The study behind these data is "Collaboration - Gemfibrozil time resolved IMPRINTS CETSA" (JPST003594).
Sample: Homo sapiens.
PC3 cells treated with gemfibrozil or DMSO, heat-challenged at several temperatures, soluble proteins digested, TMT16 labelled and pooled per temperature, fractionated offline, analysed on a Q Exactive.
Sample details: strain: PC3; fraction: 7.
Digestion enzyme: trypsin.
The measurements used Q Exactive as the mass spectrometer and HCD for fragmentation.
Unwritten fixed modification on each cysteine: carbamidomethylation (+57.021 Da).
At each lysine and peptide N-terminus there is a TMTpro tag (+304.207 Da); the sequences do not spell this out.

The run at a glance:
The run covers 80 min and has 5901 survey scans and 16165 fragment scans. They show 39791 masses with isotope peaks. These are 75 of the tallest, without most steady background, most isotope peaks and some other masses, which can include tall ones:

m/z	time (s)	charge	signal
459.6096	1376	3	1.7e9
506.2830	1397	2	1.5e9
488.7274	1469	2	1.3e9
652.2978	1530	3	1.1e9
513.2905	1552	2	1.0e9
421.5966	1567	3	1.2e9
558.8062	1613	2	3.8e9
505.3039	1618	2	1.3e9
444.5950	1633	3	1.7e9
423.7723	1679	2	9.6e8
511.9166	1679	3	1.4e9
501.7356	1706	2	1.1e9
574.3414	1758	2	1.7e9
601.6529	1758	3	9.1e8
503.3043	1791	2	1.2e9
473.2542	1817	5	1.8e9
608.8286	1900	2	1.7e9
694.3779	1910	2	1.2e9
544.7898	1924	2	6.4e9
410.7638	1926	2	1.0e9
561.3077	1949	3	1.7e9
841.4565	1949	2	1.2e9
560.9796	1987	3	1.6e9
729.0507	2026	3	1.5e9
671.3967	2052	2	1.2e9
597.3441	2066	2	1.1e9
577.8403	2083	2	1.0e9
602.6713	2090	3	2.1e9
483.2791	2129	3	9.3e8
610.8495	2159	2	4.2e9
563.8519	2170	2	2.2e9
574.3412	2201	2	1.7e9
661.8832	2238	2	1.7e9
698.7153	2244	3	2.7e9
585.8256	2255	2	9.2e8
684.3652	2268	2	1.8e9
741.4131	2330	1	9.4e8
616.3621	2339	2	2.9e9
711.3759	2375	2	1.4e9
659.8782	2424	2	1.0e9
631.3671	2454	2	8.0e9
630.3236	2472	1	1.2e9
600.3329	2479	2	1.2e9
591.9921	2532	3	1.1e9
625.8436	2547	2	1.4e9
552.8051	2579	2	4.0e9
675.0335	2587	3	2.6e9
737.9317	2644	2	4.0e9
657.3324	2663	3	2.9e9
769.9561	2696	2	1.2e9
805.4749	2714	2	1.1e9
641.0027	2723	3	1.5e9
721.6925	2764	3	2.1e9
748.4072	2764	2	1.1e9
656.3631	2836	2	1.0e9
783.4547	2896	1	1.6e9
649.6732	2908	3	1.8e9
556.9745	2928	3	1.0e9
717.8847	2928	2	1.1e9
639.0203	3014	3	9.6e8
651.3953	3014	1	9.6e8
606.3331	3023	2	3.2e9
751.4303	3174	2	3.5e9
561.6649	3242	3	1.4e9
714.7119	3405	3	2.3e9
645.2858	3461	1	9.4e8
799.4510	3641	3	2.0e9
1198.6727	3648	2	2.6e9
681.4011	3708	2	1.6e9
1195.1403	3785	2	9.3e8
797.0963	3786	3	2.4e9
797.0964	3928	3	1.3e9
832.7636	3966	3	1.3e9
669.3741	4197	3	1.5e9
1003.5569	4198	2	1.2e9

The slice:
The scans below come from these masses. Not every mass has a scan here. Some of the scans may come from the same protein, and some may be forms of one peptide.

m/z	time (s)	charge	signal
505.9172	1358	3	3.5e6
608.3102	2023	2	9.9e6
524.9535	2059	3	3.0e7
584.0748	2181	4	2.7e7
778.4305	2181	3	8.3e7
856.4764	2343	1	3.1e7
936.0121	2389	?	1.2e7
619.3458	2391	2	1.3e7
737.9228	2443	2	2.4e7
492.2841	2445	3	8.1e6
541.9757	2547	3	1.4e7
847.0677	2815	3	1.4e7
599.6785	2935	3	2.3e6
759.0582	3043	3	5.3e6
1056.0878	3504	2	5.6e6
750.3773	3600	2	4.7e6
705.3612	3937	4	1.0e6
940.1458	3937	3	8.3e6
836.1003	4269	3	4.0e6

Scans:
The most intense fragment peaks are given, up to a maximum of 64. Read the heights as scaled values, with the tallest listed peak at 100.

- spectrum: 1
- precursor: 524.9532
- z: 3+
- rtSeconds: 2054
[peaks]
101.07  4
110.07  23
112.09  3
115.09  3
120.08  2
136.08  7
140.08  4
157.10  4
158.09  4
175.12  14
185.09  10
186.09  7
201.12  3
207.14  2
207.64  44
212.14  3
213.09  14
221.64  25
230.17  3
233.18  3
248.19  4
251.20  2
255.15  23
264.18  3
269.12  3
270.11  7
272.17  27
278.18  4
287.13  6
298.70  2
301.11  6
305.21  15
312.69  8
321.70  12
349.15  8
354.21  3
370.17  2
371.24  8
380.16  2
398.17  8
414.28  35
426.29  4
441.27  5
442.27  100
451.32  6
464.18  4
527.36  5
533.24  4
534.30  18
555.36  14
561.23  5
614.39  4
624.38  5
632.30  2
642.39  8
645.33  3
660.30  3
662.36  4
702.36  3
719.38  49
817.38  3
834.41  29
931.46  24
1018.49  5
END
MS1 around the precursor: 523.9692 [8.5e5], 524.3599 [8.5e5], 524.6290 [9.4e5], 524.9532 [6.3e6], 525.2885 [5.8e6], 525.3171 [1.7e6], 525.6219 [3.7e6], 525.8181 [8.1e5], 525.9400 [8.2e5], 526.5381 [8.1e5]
Putative IDs: {"HLSPDGQYVPR": "99%"}
Identified fragments:
| m/z | ion |
|---|---|
| 442.27 | b1+ |
| 719.38 | y6+ |
| 414.28 | a1+ |
| 834.41 | y7+ |
| 272.17 | y2+ |
| 221.64 | b1++ |
| 931.46 | y8+ |
| 110.07 | Imm-H |
| 255.15 | y2-NH3+ |
| 534.30 | y4+ |
| 305.21 | tag ion |
| 175.12 | y1+ |
| 555.36 | b2+ |
| 213.09 | int(PD) |
| 321.70 | b3++ |
| 185.09 | int(SP) |
| 349.15 | int(GQY) |
| 642.39 | b3+ |
| 371.24 | y3+ |
| 398.17 | int(PDGQ) |
| 312.69 | b3-H2O++ |
| 186.09 | int(GQ) |
| 136.08 | Imm-Y |
| 270.11 | int(PDG) |
| 301.11 | int(DGQ) |
| 561.23 | int(PDGQY) |
| 624.38 | b3-H2O+ |
| 1018.49 | y9+ |
| 527.36 | a2+ |
| 158.09 | y1-NH3+ |
| 278.18 | b2++ |
| 662.36 | y5+ |
| 101.07 | Imm-Q |
| 614.39 | a3+ |
| 157.10 | int(SP-CO) |
| 464.18 | int(DGQY) |
| 702.36 | y6-NH3+ |
| 112.09 | Imm-R-NH3 |
| 645.33 | y5-NH3+ |
| 817.38 | y7-NH3+ |
| 201.12 | int(LS) |
| 354.21 | y3-NH3+ |
| 660.30 | int(PDGQYV) |

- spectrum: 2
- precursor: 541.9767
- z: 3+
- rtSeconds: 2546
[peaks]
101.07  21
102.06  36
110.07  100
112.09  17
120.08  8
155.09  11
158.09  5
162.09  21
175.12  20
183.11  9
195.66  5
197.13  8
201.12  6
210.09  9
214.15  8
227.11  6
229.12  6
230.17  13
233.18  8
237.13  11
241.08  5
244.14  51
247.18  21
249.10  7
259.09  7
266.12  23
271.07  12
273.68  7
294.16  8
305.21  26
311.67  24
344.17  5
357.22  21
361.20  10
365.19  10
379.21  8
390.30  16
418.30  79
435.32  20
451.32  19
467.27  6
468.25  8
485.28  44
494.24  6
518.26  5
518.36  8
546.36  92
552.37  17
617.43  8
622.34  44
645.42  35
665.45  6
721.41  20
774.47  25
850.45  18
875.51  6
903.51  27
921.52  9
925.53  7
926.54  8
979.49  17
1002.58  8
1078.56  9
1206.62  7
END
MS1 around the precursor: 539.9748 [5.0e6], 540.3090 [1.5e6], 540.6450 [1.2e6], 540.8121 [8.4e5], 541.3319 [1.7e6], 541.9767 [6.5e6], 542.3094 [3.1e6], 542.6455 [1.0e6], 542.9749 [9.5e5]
Putative IDs: {"LQVEEVHQLS(-18.01)R": "90%"}
Identified fragments:
| m/z | ion |
|---|---|
| 110.07 | Imm-H |
| 546.36 | b2+ |
| 418.30 | b1+ |
| 244.14 | y2+ |
| 622.34 | y5+ |
| 485.28 | y4+ |
| 102.06 | Imm-E |
| 645.42 | b3+ |
| 903.51 | b5+ |
| 305.21 | tag ion |
| 774.47 | b4+ |
| 311.67 | y5++ |
| 266.12 | int(HQ) |
| 101.07 | Imm-Q |
| 357.22 | y3+ |
| 175.12 | y1+ |
| 721.41 | y6+ |
| 850.45 | y7+ |
| 979.49 | y8+ |
| 112.09 | Imm-R-NH3 |
| 390.30 | a1+ |
| 237.13 | int(VH) |
| 365.19 | int(VHQ) |
| 1078.56 | y9+ |
| 183.11 | int(LS(-18.01)) |
| 1002.58 | b6+ |
| 379.21 | int(HQL) |
| 518.36 | a2+ |
| 468.25 | y4-NH3+ |
| 617.43 | a3+ |
| 259.09 | int(EE) |
| 1206.62 | y10+ |
| 229.12 | int(VE) |
| 227.11 | y2-NH3+ |
| 467.27 | y4-H2O+ |
| 201.12 | int(VE-CO) |
| 875.51 | a5+ |
| 494.24 | int(EVHQ) |
| 241.08 | int(EE-H2O) |
| 158.09 | y1-NH3+ |

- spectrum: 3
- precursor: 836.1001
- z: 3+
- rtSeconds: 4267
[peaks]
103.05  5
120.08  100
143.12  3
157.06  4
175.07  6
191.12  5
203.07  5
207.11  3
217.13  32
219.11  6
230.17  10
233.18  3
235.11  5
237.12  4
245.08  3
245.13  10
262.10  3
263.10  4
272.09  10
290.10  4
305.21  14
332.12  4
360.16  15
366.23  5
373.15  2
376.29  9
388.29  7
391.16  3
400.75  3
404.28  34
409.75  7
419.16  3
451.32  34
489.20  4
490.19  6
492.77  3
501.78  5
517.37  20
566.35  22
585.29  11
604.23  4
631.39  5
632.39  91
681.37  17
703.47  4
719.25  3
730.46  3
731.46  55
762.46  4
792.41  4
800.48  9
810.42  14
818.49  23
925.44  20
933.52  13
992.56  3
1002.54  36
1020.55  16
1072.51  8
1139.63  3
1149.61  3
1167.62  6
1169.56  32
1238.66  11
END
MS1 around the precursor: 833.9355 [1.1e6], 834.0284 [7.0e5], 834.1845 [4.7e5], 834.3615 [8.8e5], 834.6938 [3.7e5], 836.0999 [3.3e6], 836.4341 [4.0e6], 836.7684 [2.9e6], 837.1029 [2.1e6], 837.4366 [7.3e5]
Putative IDs: {"VLDVSN(+0.98)SFAVPFDEDDK": "99%"}
Identified fragments:
| m/z | ion |
|---|---|
| 120.08 | Imm-F |
| 632.39 | b3+ |
| 731.46 | b4+ |
| 1002.54 | b7-H2O+ |
| 451.32 | y1+ |
| 404.28 | b1+ |
| 1169.56 | y7+ |
| 217.13 | int(PF-CO) |
| 818.49 | b5+ |
| 566.35 | y2+ |
| 925.44 | y5+ |
| 517.37 | b2+ |
| 681.37 | y3+ |
| 1020.55 | b7+ |
| 360.16 | int(PFD) |
| 810.42 | y4+ |
| 305.21 | tag ion |
| 933.52 | b6+ |
| 585.29 | y7++ |
| 1238.66 | b9+ |
| 272.09 | int(SN(+0.98)S-H2O) |
| 245.13 | int(PF) |
| 376.29 | a1+ |
| 800.48 | b5-H2O+ |
| 1072.51 | y6+ |
| 1167.62 | b8+ |
| 175.07 | int(SN(+0.98)-CO) |
| 219.11 | int(FA) |
| 235.11 | int(SF) |
| 203.07 | int(SN(+0.98)) |
| 191.12 | int(FA-CO) |
| 703.47 | a4+ |
| 290.10 | int(SN(+0.98)S) |
| 263.10 | int(FD) |
| 604.23 | int(PFDED) |
| 489.20 | int(PFDE) |
| 792.41 | y4-H2O+ |
| 1149.61 | b8-H2O+ |
| 207.11 | int(SF-CO) |
| 992.56 | a7+ |
| 245.08 | int(DE) |
| 1139.63 | a8+ |
| 719.25 | int(PFDEDD) |

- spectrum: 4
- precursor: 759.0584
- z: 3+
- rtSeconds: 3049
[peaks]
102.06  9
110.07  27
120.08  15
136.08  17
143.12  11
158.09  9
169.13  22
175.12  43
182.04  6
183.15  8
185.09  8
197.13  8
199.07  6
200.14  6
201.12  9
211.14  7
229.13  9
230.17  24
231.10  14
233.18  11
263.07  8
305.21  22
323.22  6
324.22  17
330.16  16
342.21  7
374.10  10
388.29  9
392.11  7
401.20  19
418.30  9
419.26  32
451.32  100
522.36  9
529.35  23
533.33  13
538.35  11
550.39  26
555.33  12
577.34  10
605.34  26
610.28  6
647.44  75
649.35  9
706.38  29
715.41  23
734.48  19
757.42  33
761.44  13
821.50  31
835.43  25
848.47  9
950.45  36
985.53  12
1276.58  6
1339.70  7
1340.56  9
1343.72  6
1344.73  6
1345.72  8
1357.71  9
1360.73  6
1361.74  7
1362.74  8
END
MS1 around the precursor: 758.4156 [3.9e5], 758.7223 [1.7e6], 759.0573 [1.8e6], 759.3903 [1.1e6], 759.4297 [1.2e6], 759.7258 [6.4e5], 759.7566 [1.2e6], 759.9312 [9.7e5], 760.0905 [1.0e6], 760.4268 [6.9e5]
Putative IDs: {"NWTEDM(+15.99)EGGISSPVK at M+1": "99%"}
Identified fragments:
| m/z | ion |
|---|---|
| 451.32 | y1+ |
| 647.44 | y3+ |
| 950.45 | b5+ |
| 419.26 | b1+ |
| 821.50 | y5+ |
| 706.38 | b3+ |
| 550.39 | y2+ |
| 605.34 | b2+ |
| 835.43 | b4+ |
| 169.13 | int(PV-CO) |
| 305.21 | tag ion |
| 734.48 | y4+ |
| 324.22 | y3++ |
| 231.10 | int(TE) |
| 577.34 | a2+ |
| 374.10 | int(EDM(+15.99)-H2O) |
| 201.12 | int(IS) |
| 1340.56 | b9+ |
| 102.06 | Imm-E |
| 263.07 | int(DM(+15.99)) |
| 185.09 | int(SP) |
| 197.13 | int(PV) |
| 392.11 | int(EDM(+15.99)) |
| 1276.58 | b9-CH4SO+ |

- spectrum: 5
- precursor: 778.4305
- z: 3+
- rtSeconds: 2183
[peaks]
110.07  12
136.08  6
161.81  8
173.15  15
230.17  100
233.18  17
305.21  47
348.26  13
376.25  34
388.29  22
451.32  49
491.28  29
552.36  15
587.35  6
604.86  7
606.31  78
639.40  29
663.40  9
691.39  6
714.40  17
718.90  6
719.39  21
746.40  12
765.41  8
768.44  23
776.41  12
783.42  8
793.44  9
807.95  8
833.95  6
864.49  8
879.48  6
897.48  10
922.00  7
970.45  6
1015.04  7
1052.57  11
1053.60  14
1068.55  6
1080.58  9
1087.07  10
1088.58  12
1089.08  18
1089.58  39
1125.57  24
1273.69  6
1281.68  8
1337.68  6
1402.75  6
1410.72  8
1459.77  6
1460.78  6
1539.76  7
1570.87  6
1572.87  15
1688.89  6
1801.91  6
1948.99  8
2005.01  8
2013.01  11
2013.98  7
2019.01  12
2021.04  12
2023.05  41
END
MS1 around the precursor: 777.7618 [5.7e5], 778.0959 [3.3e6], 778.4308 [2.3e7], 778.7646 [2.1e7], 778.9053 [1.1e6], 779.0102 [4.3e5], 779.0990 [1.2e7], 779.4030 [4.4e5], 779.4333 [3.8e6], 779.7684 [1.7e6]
Putative IDs: {"ADDLGKGGNEESTK": "99%"}
Identified fragments:
| m/z | ion |
|---|---|
| 606.31 | b3+ |
| 451.32 | y1+ |
| 305.21 | tag ion |
| 376.25 | b1+ |
| 639.40 | y3+ |
| 491.28 | b2+ |
| 1125.57 | y8+ |
| 768.44 | y4+ |
| 719.39 | b4+ |
| 552.36 | y2+ |
| 348.26 | a1+ |
| 776.41 | b5+ |
| 897.48 | y5+ |
| 783.42 | b10++ |
| 807.95 | y10++ |
| 864.49 | y11++ |
| 922.00 | y12++ |
| 604.86 | b6++ |
| 691.39 | a4+ |
| 1068.55 | y7+ |
| 879.48 | y5-H2O+ |
| 718.90 | b9++ |

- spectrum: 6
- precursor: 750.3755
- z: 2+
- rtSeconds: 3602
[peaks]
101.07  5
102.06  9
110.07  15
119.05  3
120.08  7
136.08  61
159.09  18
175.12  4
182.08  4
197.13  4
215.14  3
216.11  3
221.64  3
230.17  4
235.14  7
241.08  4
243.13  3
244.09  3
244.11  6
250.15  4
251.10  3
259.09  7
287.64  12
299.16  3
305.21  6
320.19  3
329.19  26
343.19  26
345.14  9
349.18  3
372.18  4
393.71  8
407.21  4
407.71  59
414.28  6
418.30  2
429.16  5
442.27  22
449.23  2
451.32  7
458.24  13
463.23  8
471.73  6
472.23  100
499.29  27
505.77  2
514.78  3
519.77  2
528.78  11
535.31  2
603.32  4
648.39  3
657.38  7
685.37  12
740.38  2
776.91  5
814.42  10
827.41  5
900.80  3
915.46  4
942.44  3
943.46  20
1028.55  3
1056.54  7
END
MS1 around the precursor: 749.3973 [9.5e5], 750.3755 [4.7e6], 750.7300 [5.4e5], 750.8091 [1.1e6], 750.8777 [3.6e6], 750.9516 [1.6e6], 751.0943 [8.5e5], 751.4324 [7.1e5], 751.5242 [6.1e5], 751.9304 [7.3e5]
Putative IDs: {"HGWEELVYY": "99%"}
Identified fragments:
| m/z | ion |
|---|---|
| 472.23 | b5++ |
| 136.08 | Imm-Y |
| 407.71 | b4++ |
| 499.29 | b2+ |
| 442.27 | b1+ |
| 943.46 | b5+ |
| 159.09 | Imm-W |
| 110.07 | Imm-H |
| 685.37 | b3+ |
| 528.78 | b6++ |
| 814.42 | b4+ |
| 345.14 | y2+ |
| 102.06 | Imm-E |
| 463.23 | b5-H2O++ |
| 657.38 | a3+ |
| 259.09 | int(EE) |
| 1056.54 | b6+ |
| 414.28 | a1+ |
| 305.21 | tag ion |
| 244.11 | int(GW) |
| 182.08 | y1+ |
| 241.08 | int(EE-H2O) |
| 915.46 | a5+ |
| 372.18 | int(EEL) |
| 1028.55 | a6+ |
| 243.13 | int(EL) |
| 215.14 | int(EL-CO) |
| 216.11 | int(GW-CO) |
| 519.77 | b6-H2O++ |

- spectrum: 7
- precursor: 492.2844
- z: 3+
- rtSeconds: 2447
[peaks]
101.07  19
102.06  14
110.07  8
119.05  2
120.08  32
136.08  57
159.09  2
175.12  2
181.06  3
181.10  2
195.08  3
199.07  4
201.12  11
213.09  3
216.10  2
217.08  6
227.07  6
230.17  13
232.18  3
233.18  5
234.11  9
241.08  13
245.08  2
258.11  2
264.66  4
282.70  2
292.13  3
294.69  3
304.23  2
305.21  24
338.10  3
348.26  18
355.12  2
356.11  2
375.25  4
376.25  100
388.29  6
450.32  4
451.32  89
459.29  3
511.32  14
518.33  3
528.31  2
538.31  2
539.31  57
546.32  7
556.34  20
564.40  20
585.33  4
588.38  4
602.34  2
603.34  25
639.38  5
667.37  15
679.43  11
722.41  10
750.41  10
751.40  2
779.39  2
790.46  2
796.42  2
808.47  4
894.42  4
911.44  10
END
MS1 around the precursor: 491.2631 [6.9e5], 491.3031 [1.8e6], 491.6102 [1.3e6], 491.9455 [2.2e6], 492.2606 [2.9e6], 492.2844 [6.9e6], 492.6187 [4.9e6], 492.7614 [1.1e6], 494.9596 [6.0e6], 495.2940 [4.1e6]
Putative IDs: {"AYQEDLK": "99%"}
Identified fragments:
| m/z | ion |
|---|---|
| 376.25 | b1+ |
| 451.32 | y1+ |
| 136.08 | Imm-Y |
| 539.31 | b2+ |
| 305.21 | tag ion |
| 564.40 | y2+ |
| 101.07 | Imm-Q |
| 348.26 | a1+ |
| 667.37 | b3+ |
| 102.06 | Imm-E |
| 511.32 | a2+ |
| 679.43 | y3+ |
| 911.44 | b5+ |
| 217.08 | int(ED-CO) |
| 227.07 | int(ED-H2O) |
| 639.38 | a3+ |
| 808.47 | y4+ |
| 894.42 | b5-NH3+ |
| 292.13 | int(YQ) |
| 245.08 | int(ED) |
| 790.46 | y4-H2O+ |
| 779.39 | b4-NH3+ |
| 796.42 | b4+ |
| 282.70 | y2++ |
| 258.11 | int(QE) |

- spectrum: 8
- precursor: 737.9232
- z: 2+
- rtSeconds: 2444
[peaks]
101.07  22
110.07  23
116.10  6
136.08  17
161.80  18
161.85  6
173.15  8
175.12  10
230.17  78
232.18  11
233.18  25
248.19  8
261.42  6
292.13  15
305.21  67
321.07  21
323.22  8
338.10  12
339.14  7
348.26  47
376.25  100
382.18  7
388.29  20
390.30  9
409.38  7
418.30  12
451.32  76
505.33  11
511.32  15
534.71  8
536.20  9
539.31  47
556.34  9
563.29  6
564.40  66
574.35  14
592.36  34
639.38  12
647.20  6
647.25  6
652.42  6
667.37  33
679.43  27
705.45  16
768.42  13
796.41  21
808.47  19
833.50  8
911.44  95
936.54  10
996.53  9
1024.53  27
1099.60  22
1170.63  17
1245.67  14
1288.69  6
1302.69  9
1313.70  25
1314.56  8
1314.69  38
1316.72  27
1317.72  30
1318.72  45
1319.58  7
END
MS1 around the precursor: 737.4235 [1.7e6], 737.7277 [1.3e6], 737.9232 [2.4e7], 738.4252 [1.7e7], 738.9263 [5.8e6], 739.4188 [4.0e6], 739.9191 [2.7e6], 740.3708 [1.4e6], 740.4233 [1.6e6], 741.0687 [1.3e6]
Same neutral mass as scan 7, at another charge and at about the same time. The peaks in common include that scan's b2+, b3+, b4+, b5+, y1+, y2+, y3+ and y4+.
Putative IDs: {"AYQEDLK": "99%"}
Identified fragments:
| m/z | ion |
|---|---|
| 376.25 | b1+ |
| 911.44 | b5+ |
| 451.32 | y1+ |
| 305.21 | tag ion |
| 564.40 | y2+ |
| 348.26 | a1+ |
| 539.31 | b2+ |
| 667.37 | b3+ |
| 679.43 | y3+ |
| 1024.53 | b6+ |
| 1099.60 | y6+ |
| 101.07 | Imm-Q |
| 796.41 | b4+ |
| 808.47 | y4+ |
| 136.08 | Imm-Y |
| 292.13 | int(YQ) |
| 511.32 | a2+ |
| 768.42 | a4+ |
| 639.38 | a3+ |
| 936.54 | y5+ |
| 996.53 | a6+ |
| 536.20 | int(YQED) |

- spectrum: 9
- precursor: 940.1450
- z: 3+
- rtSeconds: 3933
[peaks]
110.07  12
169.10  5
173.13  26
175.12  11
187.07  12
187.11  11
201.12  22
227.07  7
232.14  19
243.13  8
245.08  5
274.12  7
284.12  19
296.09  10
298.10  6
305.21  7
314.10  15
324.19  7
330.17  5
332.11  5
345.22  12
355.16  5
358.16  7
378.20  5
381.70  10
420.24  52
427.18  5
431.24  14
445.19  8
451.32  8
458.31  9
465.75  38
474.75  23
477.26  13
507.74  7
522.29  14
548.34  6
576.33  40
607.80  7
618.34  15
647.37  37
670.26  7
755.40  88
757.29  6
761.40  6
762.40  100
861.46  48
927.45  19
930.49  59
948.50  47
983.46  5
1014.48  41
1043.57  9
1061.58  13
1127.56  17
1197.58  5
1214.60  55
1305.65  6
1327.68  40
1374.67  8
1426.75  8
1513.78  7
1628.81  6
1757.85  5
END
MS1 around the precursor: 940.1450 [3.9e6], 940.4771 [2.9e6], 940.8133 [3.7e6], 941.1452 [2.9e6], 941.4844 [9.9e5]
Putative IDs: {"DGVADVSIEDSVISLSGDHCIIGR": "99%"}
Identified fragments:
| m/z | ion |
|---|---|
| 762.40 | b5+ |
| 755.40 | y6+ |
| 930.49 | b7-H2O+ |
| 1214.60 | y11+ |
| 420.24 | b1+ |
| 861.46 | b6+ |
| 948.50 | b7+ |
| 1014.48 | y9+ |
| 576.33 | b3+ |
| 1327.68 | y12+ |
| 647.37 | b4+ |
| 173.13 | int(SI-CO) |
| 201.12 | int(SI) |
| 927.45 | y8+ |
| 232.14 | y2+ |
| 1127.56 | y10+ |
| 618.34 | y5+ |
| 314.10 | int(EDS-H2O) |
| 1061.58 | b8+ |
| 477.26 | b2+ |
| 110.07 | Imm-H |
| 345.22 | y3+ |
| 187.07 | int(AD) |
| 187.11 | int(VS) |
| 175.12 | y1+ |
| 458.31 | y4+ |
| 1043.57 | b8-H2O+ |
| 1374.67 | b11-H2O+ |
| 445.19 | int(SIED) |
| 243.13 | int(IE) |
| 1426.75 | y13+ |
| 507.74 | y9++ |
| 1513.78 | y14+ |
| 607.80 | y11++ |
| 227.07 | int(ED-H2O) |
| 358.16 | int(IED) |
| 305.21 | tag ion |
| 1628.81 | y15+ |
| 548.34 | a3+ |
| 298.10 | int(HC) |
| 1305.65 | b10+ |
| 378.20 | y6++ |
| 1197.58 | y11-NH3+ |
| 330.17 | int(SIE) |
| 332.11 | int(EDS) |
| 169.10 | int(VS-H2O) |
| 1757.85 | y16+ |
| 245.08 | int(ED) |

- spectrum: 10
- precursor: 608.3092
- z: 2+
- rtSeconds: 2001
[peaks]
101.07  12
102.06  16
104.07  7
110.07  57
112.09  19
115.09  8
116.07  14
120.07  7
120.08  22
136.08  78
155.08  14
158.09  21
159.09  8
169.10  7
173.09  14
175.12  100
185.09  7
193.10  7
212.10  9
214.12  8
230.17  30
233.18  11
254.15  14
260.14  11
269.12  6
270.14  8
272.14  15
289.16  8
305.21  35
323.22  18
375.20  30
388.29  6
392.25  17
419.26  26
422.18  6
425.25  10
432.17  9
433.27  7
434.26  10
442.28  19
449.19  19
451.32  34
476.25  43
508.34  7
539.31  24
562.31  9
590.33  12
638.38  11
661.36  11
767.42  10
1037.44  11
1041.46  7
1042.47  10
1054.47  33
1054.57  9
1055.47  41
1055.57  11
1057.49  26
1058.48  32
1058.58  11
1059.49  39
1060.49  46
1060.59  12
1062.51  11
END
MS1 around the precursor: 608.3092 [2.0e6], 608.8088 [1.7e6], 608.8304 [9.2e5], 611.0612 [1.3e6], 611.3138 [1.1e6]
Putative IDs: {"SFVECNR": "99%"}
Identified fragments:
| m/z | ion |
|---|---|
| 175.12 | y1+ |
| 305.21 | tag ion |
| 539.31 | b2+ |
| 120.08 | Imm-F |
| 158.09 | y1-NH3+ |
| 112.09 | Imm-R-NH3 |
| 449.19 | y3+ |
| 392.25 | b1+ |
| 102.06 | Imm-E |
| 272.14 | y2-NH3+ |
| 638.38 | b3+ |
| 767.42 | b4+ |
| 432.17 | y3-NH3+ |
| 289.16 | y2+ |

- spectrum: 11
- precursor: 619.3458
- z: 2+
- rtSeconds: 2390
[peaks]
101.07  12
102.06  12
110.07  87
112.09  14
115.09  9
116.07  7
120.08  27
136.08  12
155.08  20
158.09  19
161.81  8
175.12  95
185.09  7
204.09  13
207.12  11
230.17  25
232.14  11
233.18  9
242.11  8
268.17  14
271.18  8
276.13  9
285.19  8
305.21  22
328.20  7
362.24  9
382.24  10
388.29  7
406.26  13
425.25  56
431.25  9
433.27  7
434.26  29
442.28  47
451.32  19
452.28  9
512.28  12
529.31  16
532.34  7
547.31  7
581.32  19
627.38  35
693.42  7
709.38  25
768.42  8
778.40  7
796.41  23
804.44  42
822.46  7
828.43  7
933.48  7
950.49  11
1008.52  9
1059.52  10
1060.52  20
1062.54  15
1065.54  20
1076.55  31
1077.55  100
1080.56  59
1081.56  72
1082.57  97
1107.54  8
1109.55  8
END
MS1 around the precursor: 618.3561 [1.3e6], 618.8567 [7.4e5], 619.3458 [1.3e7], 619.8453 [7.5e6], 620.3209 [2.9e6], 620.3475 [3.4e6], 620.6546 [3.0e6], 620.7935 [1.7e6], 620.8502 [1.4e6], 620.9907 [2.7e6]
Putative IDs: {"EFQSPGLR": "99%"}
Identified fragments:
| m/z | ion |
|---|---|
| 175.12 | y1+ |
| 425.25 | y4-NH3+ |
| 442.28 | y4+ |
| 804.44 | y7+ |
| 434.26 | b1+ |
| 120.08 | Imm-F |
| 709.38 | b3+ |
| 796.41 | b4+ |
| 305.21 | tag ion |
| 158.09 | y1-NH3+ |
| 581.32 | b2+ |
| 529.31 | y5+ |
| 268.17 | int(PGL) |
| 112.09 | Imm-R-NH3 |
| 406.26 | a1+ |
| 512.28 | y5-NH3+ |
| 101.07 | Imm-Q |
| 102.06 | Imm-E |
| 950.49 | b6+ |
| 242.11 | int(SPG) |
| 768.42 | a4+ |
| 271.18 | y2-NH3+ |
| 328.20 | y3-NH3+ |
| 778.40 | b4-H2O+ |

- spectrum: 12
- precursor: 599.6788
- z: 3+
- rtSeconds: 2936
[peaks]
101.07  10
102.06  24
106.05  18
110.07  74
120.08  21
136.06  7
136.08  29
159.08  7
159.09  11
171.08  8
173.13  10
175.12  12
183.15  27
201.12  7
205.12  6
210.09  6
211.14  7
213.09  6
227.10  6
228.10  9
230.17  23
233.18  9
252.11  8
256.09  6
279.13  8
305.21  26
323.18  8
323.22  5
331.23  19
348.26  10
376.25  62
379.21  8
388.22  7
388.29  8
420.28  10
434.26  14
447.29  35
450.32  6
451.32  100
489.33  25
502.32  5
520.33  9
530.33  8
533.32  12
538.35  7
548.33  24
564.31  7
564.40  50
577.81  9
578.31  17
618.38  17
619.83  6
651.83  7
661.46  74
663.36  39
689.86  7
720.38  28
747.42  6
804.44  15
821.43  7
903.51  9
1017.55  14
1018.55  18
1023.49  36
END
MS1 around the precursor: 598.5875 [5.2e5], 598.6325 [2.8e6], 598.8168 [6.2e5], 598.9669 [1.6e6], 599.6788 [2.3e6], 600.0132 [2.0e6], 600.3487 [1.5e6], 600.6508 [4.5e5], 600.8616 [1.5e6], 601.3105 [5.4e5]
Putative IDs: {"AATDGTSDLPLK": "99%"}
Identified fragments:
| m/z | ion |
|---|---|
| 451.32 | y1+ |
| 661.46 | y3+ |
| 376.25 | b1+ |
| 564.40 | y2+ |
| 663.36 | b4+ |
| 1023.49 | b8+ |
| 447.29 | b2+ |
| 720.38 | b5+ |
| 183.15 | int(LP-CO) |
| 305.21 | tag ion |
| 548.33 | b3+ |
| 331.23 | y3++ |
| 348.26 | a1+ |
| 530.33 | b3-H2O+ |
| 211.14 | int(LP) |
| 821.43 | b6+ |
| 159.08 | int(GT) |

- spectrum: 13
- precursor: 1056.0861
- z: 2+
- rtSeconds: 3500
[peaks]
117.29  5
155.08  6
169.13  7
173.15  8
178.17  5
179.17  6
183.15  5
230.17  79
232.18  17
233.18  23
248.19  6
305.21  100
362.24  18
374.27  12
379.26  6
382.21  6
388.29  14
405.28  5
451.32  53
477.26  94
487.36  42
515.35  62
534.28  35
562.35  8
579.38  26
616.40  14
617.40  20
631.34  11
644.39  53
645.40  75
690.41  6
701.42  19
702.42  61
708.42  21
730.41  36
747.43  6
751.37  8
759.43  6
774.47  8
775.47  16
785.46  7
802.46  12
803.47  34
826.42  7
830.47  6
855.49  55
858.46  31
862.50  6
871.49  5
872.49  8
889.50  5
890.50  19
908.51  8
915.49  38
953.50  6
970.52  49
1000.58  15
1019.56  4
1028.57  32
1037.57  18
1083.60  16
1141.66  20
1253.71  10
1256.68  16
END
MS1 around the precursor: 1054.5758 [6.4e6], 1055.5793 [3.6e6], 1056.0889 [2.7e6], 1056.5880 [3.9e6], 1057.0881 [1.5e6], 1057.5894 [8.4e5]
Putative IDs: {"GDGPVQGIIN(+0.98)FEQK": "99%"}
Identified fragments:
| m/z | ion |
|---|---|
| 305.21 | tag ion |
| 477.26 | b2+ |
| 702.42 | a5+ |
| 855.49 | y4+ |
| 451.32 | y1+ |
| 970.52 | y5+ |
| 915.49 | b7+ |
| 730.41 | b5+ |
| 534.28 | b3+ |
| 1028.57 | b8+ |
| 858.46 | b6+ |
| 579.38 | y2+ |
| 708.42 | y3+ |
| 1141.66 | b9+ |
| 362.24 | b1+ |
| 1083.60 | y6+ |
| 1256.68 | b10+ |
| 1000.58 | a8+ |
| 631.34 | b4+ |
| 1253.71 | y8+ |
| 562.35 | y2-NH3+ |
| 155.08 | int(GP) |
| 382.21 | int(GPVQ) |
| 690.41 | y3-H2O+ |
| 830.47 | a6+ |
| 953.50 | y5-NH3+ |

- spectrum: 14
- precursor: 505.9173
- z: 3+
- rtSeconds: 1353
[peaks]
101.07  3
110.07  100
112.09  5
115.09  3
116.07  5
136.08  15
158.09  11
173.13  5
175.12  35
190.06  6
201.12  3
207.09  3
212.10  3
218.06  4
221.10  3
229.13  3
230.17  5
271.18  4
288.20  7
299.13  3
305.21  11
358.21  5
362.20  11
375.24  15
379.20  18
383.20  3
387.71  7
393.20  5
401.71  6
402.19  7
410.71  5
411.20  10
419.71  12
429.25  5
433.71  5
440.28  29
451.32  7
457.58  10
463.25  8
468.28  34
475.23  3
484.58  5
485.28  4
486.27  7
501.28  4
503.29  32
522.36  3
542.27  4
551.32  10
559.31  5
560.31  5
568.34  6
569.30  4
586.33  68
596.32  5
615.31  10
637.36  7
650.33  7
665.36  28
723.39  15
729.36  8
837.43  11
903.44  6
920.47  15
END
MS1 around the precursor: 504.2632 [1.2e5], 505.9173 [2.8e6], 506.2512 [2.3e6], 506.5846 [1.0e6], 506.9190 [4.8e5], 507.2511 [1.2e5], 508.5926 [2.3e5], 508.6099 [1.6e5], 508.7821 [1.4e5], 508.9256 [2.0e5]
Putative IDs: {"YM(+15.99)NHM(+15.99)QSLR": "99%"}
Identified fragments:
| m/z | ion |
|---|---|
| 110.07 | Imm-H |
| 586.33 | y5-CH4SO+ |
| 175.12 | y1+ |
| 468.28 | b1+ |
| 503.29 | y4+ |
| 440.28 | a1+ |
| 665.36 | b3-CH4SO+ |
| 723.39 | y6-CH4SO+ |
| 136.08 | Imm-Y |
| 375.24 | y3+ |
| 158.09 | y1-NH3+ |
| 837.43 | y7-CH4SO+ |
| 305.21 | tag ion |
| 551.32 | b2-CH4SO+ |
| 615.31 | b2+ |
| 729.36 | b3+ |
| 486.27 | y4-NH3+ |
| 288.20 | y2+ |
| 650.33 | y5+ |
| 173.13 | int(SL-CO) |
| 358.21 | y3-NH3+ |
| 484.58 | prec-CH4SO+++ |
| 433.71 | b4++ |
| 112.09 | Imm-R-NH3 |
| 485.28 | y4-H2O+ |
| 271.18 | y2-NH3+ |
| 201.12 | int(SL) |
| 101.07 | Imm-Q |

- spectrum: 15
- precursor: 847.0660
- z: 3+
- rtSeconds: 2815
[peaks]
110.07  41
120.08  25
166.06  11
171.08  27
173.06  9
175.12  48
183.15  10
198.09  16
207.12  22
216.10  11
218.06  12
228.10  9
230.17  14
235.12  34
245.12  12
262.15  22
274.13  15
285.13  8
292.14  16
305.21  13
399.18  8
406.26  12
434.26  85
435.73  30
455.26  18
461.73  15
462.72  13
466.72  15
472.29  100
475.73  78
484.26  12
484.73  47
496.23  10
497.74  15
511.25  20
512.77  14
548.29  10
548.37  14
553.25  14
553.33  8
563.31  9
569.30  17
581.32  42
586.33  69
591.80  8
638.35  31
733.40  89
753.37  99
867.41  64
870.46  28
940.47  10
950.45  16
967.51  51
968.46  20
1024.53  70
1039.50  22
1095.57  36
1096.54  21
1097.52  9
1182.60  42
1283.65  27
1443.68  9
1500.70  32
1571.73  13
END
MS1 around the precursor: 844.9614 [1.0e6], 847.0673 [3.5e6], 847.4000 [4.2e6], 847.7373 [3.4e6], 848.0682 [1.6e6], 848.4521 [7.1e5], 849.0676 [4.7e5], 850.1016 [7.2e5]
Putative IDs: {"EFGDNTAGCTSAGPHFNPLSR": "99%"}
Identified fragments:
| m/z | ion |
|---|---|
| 472.29 | y4+ |
| 753.37 | b4+ |
| 733.40 | y6+ |
| 434.26 | b1+ |
| 1024.53 | y9+ |
| 586.33 | y5+ |
| 867.41 | b5+ |
| 967.51 | y8+ |
| 175.12 | y1+ |
| 1182.60 | y11+ |
| 581.32 | b2+ |
| 110.07 | Imm-H |
| 1095.57 | y10+ |
| 235.12 | int(PH) |
| 1500.70 | y14+ |
| 638.35 | b3+ |
| 435.73 | y7++ |
| 870.46 | y7+ |
| 1283.65 | y12+ |
| 120.08 | Imm-F |
| 1039.50 | b7+ |
| 262.15 | y2+ |
| 207.12 | int(PH-CO) |
| 968.46 | b6+ |
| 455.26 | y4-NH3+ |
| 569.30 | y5-NH3+ |
| 292.14 | int(GPH) |
| 950.45 | b6-H2O+ |
| 198.09 | int(NT-H2O) |
| 512.77 | y9++ |
| 305.21 | tag ion |
| 1571.73 | y15+ |
| 245.12 | y2-NH3+ |
| 406.26 | a1+ |
| 218.06 | int(GC) |
| 484.26 | y8++ |
| 216.10 | int(NT) |
| 940.47 | a6+ |
| 496.23 | int(PHFN) |
| 548.29 | y10++ |
| 1443.68 | y13+ |
| 563.31 | b2-H2O+ |
| 173.06 | int(GD) |
| 399.18 | int(HFN) |
| 285.13 | int(HF) |
| 591.80 | y11++ |
| 553.33 | a2+ |

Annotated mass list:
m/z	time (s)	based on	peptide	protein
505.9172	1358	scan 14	YM(+15.99)NHM(+15.99)QSLR	ARIH1
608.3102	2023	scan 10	SFVECNR	ARIH1
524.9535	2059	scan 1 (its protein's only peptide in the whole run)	HLSPDGQYVPR	AGR2 (rests on one peptide)
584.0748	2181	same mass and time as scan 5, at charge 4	ADDLGKGGNEESTK	SOD1
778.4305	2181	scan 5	ADDLGKGGNEESTK	SOD1
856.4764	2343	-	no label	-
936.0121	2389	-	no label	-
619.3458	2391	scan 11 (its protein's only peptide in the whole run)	EFQSPGLR	SMIM8 (rests on one peptide)
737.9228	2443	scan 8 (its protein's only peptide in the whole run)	AYQEDLK	WBP4 (rests on one peptide)
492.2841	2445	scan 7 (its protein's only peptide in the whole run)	AYQEDLK	WBP4 (rests on one peptide)
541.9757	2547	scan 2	LQVEEVHQLS(-18.01)R	DIABLO
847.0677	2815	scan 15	EFGDNTAGCTSAGPHFNPLSR	SOD1
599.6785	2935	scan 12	AATDGTSDLPLK	PKIB
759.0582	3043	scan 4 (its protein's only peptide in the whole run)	NWTEDM(+15.99)EGGISSPVK at M+1	NFIC (rests on one peptide)
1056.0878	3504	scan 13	GDGPVQGIIN(+0.98)FEQK	SOD1
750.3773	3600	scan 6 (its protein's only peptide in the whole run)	HGWEELVYY	NIPSNAP2 (rests on one peptide)
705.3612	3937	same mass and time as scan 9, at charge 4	DGVADVSIEDSVISLSGDHCIIGR	SOD1
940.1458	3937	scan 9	DGVADVSIEDSVISLSGDHCIIGR	SOD1
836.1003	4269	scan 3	VLDVSN(+0.98)SFAVPFDEDDK	PSMD7

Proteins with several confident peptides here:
- Scans 5, 9, 13 and 15: 4 peptides of Superoxide dismutase [Cu-Zn] (SOD1, P00441). These scans cover residues 11-24, 50-70, 93-116 and 124-137 of its 154 residues.
- Scans 10 and 14: 2 peptides of E3 ubiquitin-protein ligase ARIH1 (ARIH1, Q9Y4X5). These scans cover residues 265-271 and 421-429 of its 557 residues.